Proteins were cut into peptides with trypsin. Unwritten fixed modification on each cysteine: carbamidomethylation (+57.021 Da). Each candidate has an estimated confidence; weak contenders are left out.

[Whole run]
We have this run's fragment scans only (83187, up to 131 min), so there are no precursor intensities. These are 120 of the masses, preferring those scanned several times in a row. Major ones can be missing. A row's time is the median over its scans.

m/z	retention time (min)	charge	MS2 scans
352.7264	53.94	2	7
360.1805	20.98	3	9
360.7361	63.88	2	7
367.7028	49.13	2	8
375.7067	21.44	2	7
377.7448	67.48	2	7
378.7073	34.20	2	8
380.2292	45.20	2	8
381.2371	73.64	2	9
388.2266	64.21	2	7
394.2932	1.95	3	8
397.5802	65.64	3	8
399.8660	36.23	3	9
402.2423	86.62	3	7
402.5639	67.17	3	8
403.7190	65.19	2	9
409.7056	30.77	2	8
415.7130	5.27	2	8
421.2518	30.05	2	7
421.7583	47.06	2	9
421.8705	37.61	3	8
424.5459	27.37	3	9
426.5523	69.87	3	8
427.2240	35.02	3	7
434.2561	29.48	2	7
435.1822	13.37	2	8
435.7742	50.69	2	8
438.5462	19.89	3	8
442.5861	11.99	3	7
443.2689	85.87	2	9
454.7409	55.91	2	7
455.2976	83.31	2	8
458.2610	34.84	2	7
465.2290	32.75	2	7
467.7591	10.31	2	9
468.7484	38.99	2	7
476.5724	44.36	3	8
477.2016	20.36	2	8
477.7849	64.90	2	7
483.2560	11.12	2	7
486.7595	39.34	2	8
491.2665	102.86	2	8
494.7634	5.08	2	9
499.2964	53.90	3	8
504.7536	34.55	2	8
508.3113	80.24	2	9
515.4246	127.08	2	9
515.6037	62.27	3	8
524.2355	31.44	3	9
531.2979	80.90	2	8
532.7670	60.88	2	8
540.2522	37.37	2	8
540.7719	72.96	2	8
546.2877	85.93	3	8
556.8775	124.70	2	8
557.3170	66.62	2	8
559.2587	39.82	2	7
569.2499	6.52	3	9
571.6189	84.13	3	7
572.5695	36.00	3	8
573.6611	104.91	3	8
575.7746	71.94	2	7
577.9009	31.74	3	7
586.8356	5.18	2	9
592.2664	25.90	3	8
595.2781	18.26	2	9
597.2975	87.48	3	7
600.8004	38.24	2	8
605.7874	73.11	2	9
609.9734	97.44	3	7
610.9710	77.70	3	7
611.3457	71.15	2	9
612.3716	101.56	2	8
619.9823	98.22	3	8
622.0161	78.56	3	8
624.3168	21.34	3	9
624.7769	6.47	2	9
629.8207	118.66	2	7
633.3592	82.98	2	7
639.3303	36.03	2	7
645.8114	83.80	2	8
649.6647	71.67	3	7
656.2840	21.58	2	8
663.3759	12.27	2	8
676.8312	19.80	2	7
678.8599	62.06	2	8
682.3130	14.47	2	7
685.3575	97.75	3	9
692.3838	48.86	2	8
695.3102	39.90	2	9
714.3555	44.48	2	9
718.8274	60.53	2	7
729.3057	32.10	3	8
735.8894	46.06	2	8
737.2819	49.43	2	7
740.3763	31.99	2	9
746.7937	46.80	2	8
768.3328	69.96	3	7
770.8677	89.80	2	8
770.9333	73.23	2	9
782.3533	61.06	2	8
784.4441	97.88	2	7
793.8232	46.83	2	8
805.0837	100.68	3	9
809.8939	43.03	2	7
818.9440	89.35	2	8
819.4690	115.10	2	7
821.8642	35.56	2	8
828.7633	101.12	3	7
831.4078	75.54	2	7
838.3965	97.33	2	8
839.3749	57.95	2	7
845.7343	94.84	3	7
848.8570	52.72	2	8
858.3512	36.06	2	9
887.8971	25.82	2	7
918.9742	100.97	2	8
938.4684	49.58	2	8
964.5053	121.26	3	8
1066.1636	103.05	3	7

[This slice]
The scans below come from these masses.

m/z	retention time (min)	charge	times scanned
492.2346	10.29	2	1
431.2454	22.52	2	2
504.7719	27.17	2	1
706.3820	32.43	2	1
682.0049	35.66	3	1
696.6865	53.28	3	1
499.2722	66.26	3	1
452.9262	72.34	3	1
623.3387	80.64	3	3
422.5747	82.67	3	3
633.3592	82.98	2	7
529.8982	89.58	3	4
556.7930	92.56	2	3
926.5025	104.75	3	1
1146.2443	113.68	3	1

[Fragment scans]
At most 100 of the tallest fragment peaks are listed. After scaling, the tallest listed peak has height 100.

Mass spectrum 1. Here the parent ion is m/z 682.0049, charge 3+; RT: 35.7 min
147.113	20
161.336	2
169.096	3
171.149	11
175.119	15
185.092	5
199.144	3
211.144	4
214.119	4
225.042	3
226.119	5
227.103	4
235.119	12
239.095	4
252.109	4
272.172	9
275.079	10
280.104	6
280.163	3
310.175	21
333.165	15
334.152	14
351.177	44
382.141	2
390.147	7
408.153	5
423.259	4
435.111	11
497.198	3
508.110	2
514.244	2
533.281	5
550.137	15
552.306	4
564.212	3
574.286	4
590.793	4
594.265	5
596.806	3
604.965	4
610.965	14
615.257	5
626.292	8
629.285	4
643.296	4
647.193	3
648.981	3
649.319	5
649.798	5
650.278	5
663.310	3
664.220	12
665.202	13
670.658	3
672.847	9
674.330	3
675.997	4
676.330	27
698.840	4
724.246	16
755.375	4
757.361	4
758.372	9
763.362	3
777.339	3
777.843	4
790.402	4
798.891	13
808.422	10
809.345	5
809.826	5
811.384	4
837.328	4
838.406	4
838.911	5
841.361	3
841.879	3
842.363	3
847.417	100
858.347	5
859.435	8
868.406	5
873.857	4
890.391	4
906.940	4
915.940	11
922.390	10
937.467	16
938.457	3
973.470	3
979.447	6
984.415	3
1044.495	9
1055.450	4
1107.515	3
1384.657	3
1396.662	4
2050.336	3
Candidate: VNHPSISEDKEQQELYK, 99%
Peaks accounted for:
147.113: y1
185.092: internal PS
214.119: b2
235.119: internal HP
252.109: internal NH
310.175: y2
333.165: b3-18
334.152: b3-17
351.177: b3
423.259: y3
533.281: y8^2
552.306: y4
590.793: y9^2
610.965: y15^3
648.981: y16^3
649.319: y16^3 iso1
675.997: p-18^3
676.330: p-17^3
698.840: y11^2
755.375: y12^2
790.402: y6-18
798.891: y13^2
808.422: y6
811.384: b14^2
838.406: y14-18^2
838.911: y14-17^2
847.417: y14^2
906.940: y15-18^2
915.940: y15^2
937.467: y7
979.447: b9
1396.662: y11

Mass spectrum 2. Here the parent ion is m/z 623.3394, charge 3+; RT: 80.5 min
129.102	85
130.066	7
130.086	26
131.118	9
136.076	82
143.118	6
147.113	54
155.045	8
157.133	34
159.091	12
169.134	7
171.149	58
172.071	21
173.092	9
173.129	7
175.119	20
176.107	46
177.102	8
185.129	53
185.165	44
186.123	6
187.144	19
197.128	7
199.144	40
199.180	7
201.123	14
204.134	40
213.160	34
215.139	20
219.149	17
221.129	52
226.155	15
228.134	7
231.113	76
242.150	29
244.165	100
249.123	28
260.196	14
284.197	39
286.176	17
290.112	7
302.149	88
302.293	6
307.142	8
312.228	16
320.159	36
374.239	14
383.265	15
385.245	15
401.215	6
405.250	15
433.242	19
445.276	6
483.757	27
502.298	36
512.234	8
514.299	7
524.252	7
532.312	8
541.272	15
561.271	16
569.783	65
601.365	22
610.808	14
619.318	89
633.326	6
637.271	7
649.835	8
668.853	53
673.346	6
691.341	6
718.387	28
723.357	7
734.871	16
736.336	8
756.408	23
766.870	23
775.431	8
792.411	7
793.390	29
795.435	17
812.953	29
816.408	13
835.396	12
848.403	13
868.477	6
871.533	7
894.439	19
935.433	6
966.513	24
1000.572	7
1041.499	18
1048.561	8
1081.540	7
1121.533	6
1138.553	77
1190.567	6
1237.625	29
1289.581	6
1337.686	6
Candidate: FTALVVVGDGNGHVGAGLGK, 99%
Peaks accounted for:
129.102: y1-18
130.086: y1-17
147.113: y1
157.133: internal AL-28
171.149: internal VV-28
172.071: internal GN
173.092: internal TA
185.129: internal AL
185.165: internal LV-28
186.123: y2-18
199.144: internal VV
204.134: y2
213.160: internal LV
221.129: a2
228.134: internal VGA
231.113: b2-18
242.150: internal AGL
249.123: b2
284.197: internal ALV
286.176: internal TAL
302.149: b3-18
312.228: internal LVV
320.159: b3
374.239: y4
383.265: internal ALVV
385.245: internal TALV
405.250: a4
433.242: b4
445.276: y5
483.757: y11^2
502.298: y6
514.299: b5-18
532.312: b5
541.272: y12^2
561.271: y13-17^2
569.783: y13^2
601.365: y7
610.808: y14-17^2
619.318: y14^2
668.853: y15^2
718.387: y16^2
966.513: y11
1081.540: y12
1121.533: y13-17
1138.553: y13
1237.625: y14

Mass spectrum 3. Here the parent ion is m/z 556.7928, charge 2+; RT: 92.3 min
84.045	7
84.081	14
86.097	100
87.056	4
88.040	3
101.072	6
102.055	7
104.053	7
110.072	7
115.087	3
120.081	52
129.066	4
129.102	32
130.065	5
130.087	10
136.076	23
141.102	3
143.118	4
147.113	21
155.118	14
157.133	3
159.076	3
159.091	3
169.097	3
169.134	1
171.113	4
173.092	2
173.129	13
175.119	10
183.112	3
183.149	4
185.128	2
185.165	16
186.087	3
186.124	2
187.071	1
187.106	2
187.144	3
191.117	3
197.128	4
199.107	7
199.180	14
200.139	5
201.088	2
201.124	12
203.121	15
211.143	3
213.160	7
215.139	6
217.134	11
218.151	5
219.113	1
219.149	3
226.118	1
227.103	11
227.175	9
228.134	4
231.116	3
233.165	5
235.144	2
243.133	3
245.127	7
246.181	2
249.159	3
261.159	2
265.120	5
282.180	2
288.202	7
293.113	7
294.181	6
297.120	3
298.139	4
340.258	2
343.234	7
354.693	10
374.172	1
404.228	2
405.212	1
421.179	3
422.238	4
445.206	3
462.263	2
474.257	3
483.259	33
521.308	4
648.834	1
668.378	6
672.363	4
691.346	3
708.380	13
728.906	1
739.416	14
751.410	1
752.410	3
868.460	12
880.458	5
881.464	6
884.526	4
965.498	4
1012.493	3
Candidate: FPEAFVQFK, 99%
Peaks accounted for:
84.045: imm E-18
84.081: imm K-17
101.072: imm Q
102.055: imm E
120.081: imm F
129.102: y1-18
130.087: y1-17
147.113: y1
217.134: a2
245.127: b2
261.159: y4^2
294.181: y2
298.139: internal PEA
374.172: b3
404.228: y3-18
405.212: y3-17
422.238: y3
445.206: b4
474.257: y8-18^2
483.259: y8^2
521.308: y4
668.378: y5
691.346: b6
739.416: y6
868.460: y7
965.498: y8

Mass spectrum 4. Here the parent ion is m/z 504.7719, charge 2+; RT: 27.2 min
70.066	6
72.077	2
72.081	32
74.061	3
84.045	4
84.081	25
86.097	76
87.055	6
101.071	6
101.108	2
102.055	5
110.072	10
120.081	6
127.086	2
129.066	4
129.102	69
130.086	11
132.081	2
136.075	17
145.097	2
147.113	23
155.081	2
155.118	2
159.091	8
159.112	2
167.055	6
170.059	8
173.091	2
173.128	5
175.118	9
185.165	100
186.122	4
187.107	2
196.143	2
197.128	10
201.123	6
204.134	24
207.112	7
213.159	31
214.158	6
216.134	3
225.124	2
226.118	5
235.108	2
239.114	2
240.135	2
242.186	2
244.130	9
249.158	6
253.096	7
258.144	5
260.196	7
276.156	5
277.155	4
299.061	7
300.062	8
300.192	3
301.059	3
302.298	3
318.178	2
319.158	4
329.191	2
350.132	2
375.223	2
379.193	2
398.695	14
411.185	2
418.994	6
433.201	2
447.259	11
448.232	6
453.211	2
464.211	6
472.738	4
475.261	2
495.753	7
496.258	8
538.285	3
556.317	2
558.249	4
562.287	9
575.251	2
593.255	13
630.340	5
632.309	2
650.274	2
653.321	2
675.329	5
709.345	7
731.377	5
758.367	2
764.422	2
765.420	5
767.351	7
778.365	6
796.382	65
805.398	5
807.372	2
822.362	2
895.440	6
Candidate: LVSFDKDGK, 99%
Peaks accounted for:
72.081: imm V
84.081: imm K-17
86.097: imm L/I
101.108: imm K
120.081: imm F
129.102: y1-18
130.086: y1-17
147.113: y1
185.165: a2
186.122: y2-18
187.107: y2-17
204.134: y2
207.112: internal SF-28
213.159: b2
216.134: internal DK-28
235.108: internal SF
244.130: internal DK
300.192: b3
319.158: y3
350.132: internal SFD
398.695: y7^2
447.259: b4
448.232: y8^2
496.258: p-17^2
562.287: b5
709.345: y6
778.365: y7-18
796.382: y7

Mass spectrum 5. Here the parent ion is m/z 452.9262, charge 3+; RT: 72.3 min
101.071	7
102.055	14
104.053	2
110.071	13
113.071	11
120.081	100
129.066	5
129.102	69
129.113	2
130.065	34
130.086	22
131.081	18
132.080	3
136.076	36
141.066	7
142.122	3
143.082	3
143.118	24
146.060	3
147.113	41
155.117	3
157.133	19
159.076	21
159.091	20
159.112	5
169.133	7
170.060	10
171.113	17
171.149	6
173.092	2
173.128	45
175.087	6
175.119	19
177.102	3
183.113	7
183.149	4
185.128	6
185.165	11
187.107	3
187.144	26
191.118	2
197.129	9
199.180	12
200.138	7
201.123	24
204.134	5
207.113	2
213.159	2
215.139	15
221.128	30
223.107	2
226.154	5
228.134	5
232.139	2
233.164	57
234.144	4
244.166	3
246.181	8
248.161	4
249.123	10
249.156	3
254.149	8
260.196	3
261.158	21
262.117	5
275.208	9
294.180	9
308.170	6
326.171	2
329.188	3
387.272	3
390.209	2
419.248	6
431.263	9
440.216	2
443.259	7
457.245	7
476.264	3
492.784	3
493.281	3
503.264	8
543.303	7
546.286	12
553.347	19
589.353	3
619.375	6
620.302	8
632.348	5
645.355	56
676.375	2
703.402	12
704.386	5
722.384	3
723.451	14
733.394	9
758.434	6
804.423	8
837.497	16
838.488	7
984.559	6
Candidate: GTLTFNGIGHIVK, 99%
Peaks accounted for:
110.071: imm H
120.081: imm F
129.102: y1-18
130.086: y1-17
131.081: a2
141.066: b2-18
147.113: y1
159.076: b2
228.134: internal GIG
244.166: a3
246.181: y2
254.149: b3-18
308.170: internal IGH
419.248: y8^2
492.784: y9^2
543.303: y10^2
553.347: y5
723.451: y7
804.423: b8
837.497: y8
984.559: y9

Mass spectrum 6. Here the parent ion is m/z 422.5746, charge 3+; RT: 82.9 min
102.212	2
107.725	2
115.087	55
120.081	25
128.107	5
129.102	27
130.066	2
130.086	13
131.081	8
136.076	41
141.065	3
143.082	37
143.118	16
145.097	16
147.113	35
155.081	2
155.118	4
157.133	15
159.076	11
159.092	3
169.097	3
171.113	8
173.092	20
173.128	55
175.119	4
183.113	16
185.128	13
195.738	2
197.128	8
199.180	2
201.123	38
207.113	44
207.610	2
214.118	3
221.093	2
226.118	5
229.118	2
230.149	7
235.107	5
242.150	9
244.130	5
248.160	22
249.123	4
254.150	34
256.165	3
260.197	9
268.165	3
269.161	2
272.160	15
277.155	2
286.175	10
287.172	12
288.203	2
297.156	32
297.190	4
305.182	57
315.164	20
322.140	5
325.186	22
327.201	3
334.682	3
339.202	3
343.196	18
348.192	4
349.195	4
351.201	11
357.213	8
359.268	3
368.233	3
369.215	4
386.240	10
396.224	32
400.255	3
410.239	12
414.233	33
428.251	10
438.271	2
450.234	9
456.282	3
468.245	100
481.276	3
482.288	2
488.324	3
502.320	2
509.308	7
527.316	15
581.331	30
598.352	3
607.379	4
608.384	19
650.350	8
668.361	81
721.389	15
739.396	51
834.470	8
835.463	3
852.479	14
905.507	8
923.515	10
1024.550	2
Candidate: AAVTALASLYGTK, 99%
Peaks accounted for:
115.087: a2
129.102: y1-18
130.086: y1-17
131.081: internal AS-28
136.076: imm Y
141.065: internal AS-18
143.082: b2
143.118: internal AV-28
145.097: internal TA-28
147.113: y1
155.081: internal TA-18
157.133: internal AL-28
159.076: internal AS
171.113: internal AV
173.092: internal TA
173.128: internal VT-28
183.113: internal VT-18
185.128: internal AL
201.123: internal VT
221.093: internal YG
230.149: y2-18
242.150: b3
248.160: y2
254.150: internal AVT-18
256.165: internal ALA
268.165: internal TAL-18
272.160: internal AVT
277.155: internal LY
286.175: internal TAL
287.172: y3-18
305.182: y3
322.140: internal YGT
325.186: b4-18
334.682: y6^2
343.196: b4
357.213: internal TALA
386.240: a5
396.224: b5-18
414.233: b5
450.234: y4-18
468.245: y4
509.308: b6-18
527.316: b6
581.331: y5
598.352: b7
650.350: y6-18
668.361: y6
721.389: y7-18
739.396: y7
834.470: y8-18
835.463: y8-17
852.479: y8
905.507: y9-18
923.515: y9
1024.550: y10

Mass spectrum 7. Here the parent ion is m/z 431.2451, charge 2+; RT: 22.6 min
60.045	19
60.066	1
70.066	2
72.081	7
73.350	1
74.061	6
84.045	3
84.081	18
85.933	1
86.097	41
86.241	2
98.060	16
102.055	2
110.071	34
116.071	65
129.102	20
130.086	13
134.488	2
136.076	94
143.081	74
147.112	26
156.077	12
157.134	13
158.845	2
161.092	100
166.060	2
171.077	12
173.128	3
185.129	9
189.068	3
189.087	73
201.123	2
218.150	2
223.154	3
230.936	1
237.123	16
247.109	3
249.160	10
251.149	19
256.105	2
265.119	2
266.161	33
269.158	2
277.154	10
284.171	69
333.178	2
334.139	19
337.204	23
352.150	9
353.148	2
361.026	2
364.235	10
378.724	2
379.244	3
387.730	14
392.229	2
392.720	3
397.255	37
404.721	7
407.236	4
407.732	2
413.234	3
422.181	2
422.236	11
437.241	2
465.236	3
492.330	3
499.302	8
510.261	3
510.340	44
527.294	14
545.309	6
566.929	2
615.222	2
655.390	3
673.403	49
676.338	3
Candidate: STYLIHK, 99%
Peaks accounted for:
60.045: a1
74.061: imm T
84.081: imm K-17
86.097: imm L/I
110.071: imm H
129.102: y1-18
130.086: y1-17
136.076: imm Y
147.112: y1
161.092: a2
171.077: b2-18
189.087: b2
223.154: internal IH-28
237.123: internal TY-28
247.109: internal TY-18
249.160: internal YL-28
251.149: internal IH
265.119: internal TY
266.161: y2-18
277.154: internal YL
284.171: y2
334.139: b3-18
337.204: y5^2
352.150: b3
364.235: internal LIH
378.724: y6-18^2
379.244: y3-18
387.730: y6^2
397.255: y3
422.236: p-18^2
437.241: a4
465.236: b4
492.330: y4-18
510.340: y4
527.294: internal YLIH
673.403: y5

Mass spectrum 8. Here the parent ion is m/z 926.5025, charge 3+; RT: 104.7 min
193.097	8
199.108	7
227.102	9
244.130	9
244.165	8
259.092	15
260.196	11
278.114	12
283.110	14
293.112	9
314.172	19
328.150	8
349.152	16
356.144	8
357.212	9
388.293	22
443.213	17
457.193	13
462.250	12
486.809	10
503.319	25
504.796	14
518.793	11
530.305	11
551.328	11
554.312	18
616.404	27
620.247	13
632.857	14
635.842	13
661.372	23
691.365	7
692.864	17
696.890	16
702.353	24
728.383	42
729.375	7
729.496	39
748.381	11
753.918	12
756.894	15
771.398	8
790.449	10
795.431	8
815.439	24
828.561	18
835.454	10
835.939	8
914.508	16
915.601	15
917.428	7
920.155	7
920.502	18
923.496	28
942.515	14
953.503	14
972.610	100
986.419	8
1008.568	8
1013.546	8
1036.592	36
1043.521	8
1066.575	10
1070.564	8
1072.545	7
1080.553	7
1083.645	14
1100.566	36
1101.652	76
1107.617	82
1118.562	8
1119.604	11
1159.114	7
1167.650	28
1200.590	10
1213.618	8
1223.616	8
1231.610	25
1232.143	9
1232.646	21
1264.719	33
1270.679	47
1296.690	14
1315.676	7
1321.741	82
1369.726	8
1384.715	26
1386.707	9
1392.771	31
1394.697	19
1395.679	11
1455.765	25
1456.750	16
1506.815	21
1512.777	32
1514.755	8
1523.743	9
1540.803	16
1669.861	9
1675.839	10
Candidate: ALEEPVRQIAYNAGYEGSVIIDKLK picked at isotope +1, 99%
Peaks accounted for:
199.108: internal EP-28
227.102: internal EP
244.130: internal DK
259.092: internal EE
260.196: y2
278.114: internal YN
293.112: internal YE
314.172: b3
349.152: internal AYN
356.144: internal EEP
357.212: internal IDK
388.293: y3
443.213: b4
462.250: b8^2
486.809: y9^2
503.319: y4
518.793: b9^2
551.328: y10^2
554.312: b10^2
616.404: y5
632.857: y11^2
635.842: b11^2
661.372: y12^2
692.864: b12^2
696.890: y13^2
728.383: b13^2
729.496: y6
748.381: b14-17^2
753.918: y14^2
756.894: b14^2
795.431: b7
828.561: y7
835.454: y15^2
915.601: y8
920.155: p-18^3
920.502: p-17^3
923.496: b8
972.610: y9
1036.592: b9
1072.545: b20-17^2
1083.645: y10-18
1101.652: y10
1107.617: b10
1159.114: y21-17^2
1167.650: y21^2
1264.719: y11
1270.679: b11
1296.690: y23^2
1315.676: b24^2
1321.741: y12
1384.715: b12
1392.771: y13
1455.765: b13
1506.815: y14
1512.777: b14
1669.861: y15
1675.839: b15

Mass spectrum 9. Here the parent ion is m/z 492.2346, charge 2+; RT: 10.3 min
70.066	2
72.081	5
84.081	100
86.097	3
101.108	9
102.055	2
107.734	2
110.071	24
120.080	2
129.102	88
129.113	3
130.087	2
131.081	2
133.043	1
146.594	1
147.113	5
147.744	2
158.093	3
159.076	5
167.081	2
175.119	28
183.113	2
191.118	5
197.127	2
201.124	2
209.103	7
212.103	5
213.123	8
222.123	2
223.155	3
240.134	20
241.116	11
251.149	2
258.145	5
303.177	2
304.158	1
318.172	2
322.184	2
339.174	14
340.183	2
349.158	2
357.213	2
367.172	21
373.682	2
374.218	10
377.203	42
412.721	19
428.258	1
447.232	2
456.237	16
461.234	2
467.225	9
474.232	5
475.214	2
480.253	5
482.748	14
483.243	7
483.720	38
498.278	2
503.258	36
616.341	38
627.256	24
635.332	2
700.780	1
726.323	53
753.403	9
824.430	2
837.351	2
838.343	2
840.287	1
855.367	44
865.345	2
Candidate: KEVCYER, 99%
Peaks accounted for:
72.081: imm V
84.081: imm K-17
101.108: a1
102.055: imm E
129.113: imm R
133.043: imm C(cam)
158.093: y1-17
175.119: y1
240.134: b2-18
241.116: b2-17
258.145: b2
304.158: y2
340.183: b3-17
357.213: b3
467.225: y3
483.720: p-17^2
627.256: y4
726.323: y5
837.351: y6-18
838.343: y6-17
855.367: y6

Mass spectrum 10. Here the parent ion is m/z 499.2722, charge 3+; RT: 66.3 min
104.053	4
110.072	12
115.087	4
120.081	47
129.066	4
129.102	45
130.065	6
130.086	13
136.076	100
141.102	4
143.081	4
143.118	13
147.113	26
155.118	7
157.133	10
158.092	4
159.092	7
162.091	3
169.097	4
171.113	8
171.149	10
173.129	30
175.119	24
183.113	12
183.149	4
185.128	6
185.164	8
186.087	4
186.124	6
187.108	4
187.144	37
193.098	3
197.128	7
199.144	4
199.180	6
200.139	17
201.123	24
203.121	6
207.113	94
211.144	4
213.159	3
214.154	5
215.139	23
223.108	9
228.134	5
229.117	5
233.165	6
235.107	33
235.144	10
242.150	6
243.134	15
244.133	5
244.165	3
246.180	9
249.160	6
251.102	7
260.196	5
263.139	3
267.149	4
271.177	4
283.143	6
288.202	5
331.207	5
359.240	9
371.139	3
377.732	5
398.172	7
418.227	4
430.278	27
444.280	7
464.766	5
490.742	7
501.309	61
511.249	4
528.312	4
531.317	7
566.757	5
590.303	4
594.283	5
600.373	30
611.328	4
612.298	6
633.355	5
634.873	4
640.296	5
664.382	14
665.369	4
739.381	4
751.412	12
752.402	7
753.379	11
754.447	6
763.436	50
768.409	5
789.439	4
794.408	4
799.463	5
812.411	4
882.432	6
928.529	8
Candidate: EVGKDTLSYAAALR picked at isotope +2, 99%
Peaks accounted for:
136.076: imm Y
158.092: y1-17
175.119: y1
201.123: a2
229.117: b2
271.177: y2-17
288.202: y2
359.240: y3
430.278: y4
501.309: y5
511.249: b5-18
612.298: b6-18
633.355: y12^2
664.382: y6
751.412: y7
812.411: b8-18

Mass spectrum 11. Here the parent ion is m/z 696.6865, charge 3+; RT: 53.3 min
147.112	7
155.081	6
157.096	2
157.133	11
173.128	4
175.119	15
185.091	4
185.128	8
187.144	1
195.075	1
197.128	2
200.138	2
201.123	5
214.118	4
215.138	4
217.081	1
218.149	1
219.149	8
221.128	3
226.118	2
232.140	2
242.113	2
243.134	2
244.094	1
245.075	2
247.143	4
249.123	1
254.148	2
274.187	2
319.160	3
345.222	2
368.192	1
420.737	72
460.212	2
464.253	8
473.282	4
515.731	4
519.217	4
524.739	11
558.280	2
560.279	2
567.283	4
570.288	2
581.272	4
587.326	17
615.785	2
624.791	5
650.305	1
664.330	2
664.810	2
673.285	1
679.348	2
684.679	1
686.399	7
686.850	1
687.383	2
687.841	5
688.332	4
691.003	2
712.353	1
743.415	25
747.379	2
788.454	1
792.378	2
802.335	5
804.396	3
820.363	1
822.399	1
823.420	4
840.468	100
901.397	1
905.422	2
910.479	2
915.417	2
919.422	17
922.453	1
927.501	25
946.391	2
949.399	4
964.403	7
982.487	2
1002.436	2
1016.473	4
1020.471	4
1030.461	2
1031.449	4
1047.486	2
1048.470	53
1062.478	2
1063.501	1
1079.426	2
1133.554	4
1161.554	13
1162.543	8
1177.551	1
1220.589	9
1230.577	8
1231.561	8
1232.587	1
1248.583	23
Candidate: VFTRENGDELSPGVNQAVR, 99%
Peaks accounted for:
155.081: internal PG
157.096: internal GV
173.128: internal LS-28
175.119: y1
185.091: internal SP
201.123: internal LS
214.118: internal VN
215.138: internal EL-28
217.081: internal DE-28
219.149: a2
221.128: internal FT-28
242.113: internal SPG
243.134: internal EL
244.094: internal EN
245.075: internal DE
247.143: b2
249.123: internal FT
254.148: internal PGV
274.187: y2
345.222: y3
368.192: internal PGVN
420.737: y8^2
460.212: b8^2
464.253: y9^2
473.282: y4
515.731: b9-18^2
524.739: b9^2
570.288: y5-17
581.272: b10^2
587.326: y5
615.785: b11-18^2
624.791: b11^2
664.810: b12-17^2
686.399: y6
691.003: p-17^3
743.415: y7
747.379: b6
804.396: b7
840.468: y8
910.479: y9-17
919.422: b8
927.501: y9
1020.471: a9
1030.461: b9-18
1031.449: b9-17
1048.470: b9
1133.554: a10
1161.554: b10
1220.589: a11
1230.577: b11-18
1231.561: b11-17
1248.583: b11

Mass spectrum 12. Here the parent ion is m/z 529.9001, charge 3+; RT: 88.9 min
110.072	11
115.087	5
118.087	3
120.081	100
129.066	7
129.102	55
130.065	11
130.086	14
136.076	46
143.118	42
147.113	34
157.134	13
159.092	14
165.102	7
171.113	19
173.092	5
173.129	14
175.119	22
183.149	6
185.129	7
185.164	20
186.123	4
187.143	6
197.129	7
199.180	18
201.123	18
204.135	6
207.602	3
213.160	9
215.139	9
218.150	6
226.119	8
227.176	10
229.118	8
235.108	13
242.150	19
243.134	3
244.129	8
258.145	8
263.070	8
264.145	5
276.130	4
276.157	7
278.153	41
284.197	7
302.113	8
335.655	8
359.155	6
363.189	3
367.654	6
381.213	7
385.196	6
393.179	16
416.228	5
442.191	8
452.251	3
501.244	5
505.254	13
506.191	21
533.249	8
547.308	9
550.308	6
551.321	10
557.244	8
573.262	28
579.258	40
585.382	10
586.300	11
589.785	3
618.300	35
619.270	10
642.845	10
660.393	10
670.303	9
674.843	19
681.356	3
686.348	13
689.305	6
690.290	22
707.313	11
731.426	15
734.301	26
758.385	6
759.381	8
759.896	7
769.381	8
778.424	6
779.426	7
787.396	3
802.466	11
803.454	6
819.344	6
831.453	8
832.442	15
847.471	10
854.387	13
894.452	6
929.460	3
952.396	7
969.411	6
Candidate: no reliable match

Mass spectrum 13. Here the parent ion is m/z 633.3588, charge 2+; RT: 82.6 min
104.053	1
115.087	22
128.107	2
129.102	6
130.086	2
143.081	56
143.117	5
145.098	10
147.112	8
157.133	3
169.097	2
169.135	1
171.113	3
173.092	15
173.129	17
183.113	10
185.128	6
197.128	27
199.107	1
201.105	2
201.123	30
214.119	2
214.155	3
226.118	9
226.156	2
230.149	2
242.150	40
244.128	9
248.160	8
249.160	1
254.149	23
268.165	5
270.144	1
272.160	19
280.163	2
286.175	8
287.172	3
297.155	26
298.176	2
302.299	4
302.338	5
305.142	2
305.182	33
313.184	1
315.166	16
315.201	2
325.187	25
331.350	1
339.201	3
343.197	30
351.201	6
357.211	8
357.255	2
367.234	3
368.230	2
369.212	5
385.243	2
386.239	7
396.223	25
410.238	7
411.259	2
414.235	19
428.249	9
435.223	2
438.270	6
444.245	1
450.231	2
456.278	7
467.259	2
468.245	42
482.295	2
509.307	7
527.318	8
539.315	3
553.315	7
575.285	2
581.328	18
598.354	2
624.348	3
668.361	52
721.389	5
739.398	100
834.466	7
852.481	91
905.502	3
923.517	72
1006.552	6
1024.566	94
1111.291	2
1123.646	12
The same neutral mass as scan 6, in a different charge state and at about the same time. Shared peaks include scan 6's y3, y4, y5, y6, y7, y8, y9 and y10.
Candidate: AAVTALASLYGTK, 99%
Peaks accounted for:
115.087: a2
129.102: y1-18
130.086: y1-17
143.081: b2
143.117: internal AV-28
145.098: internal TA-28
147.112: y1
157.133: internal AL-28
171.113: internal AV
173.092: internal TA
173.129: internal VT-28
183.113: internal VT-18
185.128: internal AL
201.123: internal VT
214.155: a3
230.149: y2-18
242.150: b3
248.160: y2
254.149: internal AVT-18
268.165: internal TAL-18
272.160: internal AVT
286.175: internal TAL
287.172: y3-18
305.182: y3
315.201: a4
325.187: b4-18
343.197: b4
357.211: internal TALA
385.243: internal VTAL
386.239: a5
396.223: b5-18
414.235: b5
435.223: internal ASLY
450.231: y4-18
468.245: y4
509.307: b6-18
527.318: b6
553.315: y11-18^2
581.328: y5
598.354: b7
624.348: p-18^2
668.361: y6
721.389: y7-18
739.398: y7
834.466: y8-18
852.481: y8
905.502: y9-18
923.517: y9
1006.552: y10-18
1024.566: y10

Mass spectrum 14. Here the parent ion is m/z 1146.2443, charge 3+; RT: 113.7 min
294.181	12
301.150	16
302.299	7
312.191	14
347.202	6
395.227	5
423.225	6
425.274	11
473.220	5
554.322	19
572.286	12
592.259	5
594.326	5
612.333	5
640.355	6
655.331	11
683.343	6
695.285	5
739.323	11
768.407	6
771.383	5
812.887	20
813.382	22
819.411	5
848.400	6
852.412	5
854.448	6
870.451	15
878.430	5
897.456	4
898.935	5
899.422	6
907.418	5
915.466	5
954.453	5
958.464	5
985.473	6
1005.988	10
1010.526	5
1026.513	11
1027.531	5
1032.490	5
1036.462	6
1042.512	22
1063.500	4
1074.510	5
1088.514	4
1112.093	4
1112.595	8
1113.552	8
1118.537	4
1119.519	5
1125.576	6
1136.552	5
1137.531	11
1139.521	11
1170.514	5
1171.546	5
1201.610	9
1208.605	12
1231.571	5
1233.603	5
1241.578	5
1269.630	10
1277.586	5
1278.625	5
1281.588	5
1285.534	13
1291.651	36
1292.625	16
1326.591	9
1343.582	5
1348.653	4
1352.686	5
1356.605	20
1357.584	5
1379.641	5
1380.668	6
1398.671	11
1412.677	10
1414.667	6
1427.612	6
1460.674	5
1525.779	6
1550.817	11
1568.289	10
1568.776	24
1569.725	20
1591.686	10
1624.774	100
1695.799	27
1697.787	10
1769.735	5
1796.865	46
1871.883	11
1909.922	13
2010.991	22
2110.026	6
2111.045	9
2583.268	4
Candidate: TAQPTILEPMMLVTITAPEENLGDVMGHVTAR picked at isotope +1, 99%
Peaks accounted for:
294.181: internal PTI-18
301.150: b3
312.191: internal PTI
347.202: y3
425.274: internal PTIL
473.220: internal PMML
594.326: b6-18
612.333: b6
640.355: y6
771.383: y7
812.887: y15^2
813.382: y15^2 iso1
848.400: y16^2
854.448: b8
870.451: y8
898.935: y17^2
985.473: y9
1005.988: y19^2
1042.512: y10
1112.093: y21^2
1112.595: y21^2 iso1
1269.630: y12
1291.651: y24^2
1380.668: y13-18
1398.671: y13
1412.677: y26^2
1568.289: y29^2
1624.774: y15
1695.799: y16
1796.865: y17
1909.922: y18
2010.991: y19
2110.026: y20
2111.045: y20 iso1

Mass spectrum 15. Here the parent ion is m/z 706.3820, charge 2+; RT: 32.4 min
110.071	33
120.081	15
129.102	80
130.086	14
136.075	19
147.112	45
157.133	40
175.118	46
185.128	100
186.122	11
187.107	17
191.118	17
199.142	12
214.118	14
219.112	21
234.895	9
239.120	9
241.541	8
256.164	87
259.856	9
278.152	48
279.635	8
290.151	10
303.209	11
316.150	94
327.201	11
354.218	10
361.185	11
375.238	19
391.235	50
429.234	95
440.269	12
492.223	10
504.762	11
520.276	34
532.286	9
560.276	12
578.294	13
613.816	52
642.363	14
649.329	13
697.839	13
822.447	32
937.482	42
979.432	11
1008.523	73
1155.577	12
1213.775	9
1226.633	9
Candidate: LAAFADDPAVHKR picked at isotope +1, 99%
Peaks accounted for:
110.071: imm H
120.081: imm F
157.133: a2
175.118: y1
185.128: b2
191.118: internal AF-28
219.112: internal AF
256.164: b3
290.151: internal AAF
303.209: y2
354.218: y6^2
361.185: internal AAFA
440.269: y3
504.762: y9^2
578.294: y10^2
613.816: y11^2
649.329: y12^2
822.447: y7
937.482: y8
1008.523: y9
1155.577: y10
1226.633: y11

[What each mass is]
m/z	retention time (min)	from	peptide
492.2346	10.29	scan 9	KEVCYER
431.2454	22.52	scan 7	STYLIHK
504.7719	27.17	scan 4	LVSFDKDGK
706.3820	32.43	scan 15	LAAFADDPAVHKR picked at isotope +1
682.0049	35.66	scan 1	VNHPSISEDKEQQELYK
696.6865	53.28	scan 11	VFTRENGDELSPGVNQAVR
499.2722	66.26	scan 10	EVGKDTLSYAAALR picked at isotope +2
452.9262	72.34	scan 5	GTLTFNGIGHIVK
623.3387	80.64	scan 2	FTALVVVGDGNGHVGAGLGK
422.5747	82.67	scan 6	AAVTALASLYGTK
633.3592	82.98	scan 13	AAVTALASLYGTK
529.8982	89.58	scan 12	not assigned
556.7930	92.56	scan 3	FPEAFVQFK
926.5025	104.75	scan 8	ALEEPVRQIAYNAGYEGSVIIDKLK picked at isotope +1
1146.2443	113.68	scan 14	TAQPTILEPMMLVTITAPEENLGDVMGHVTAR picked at isotope +1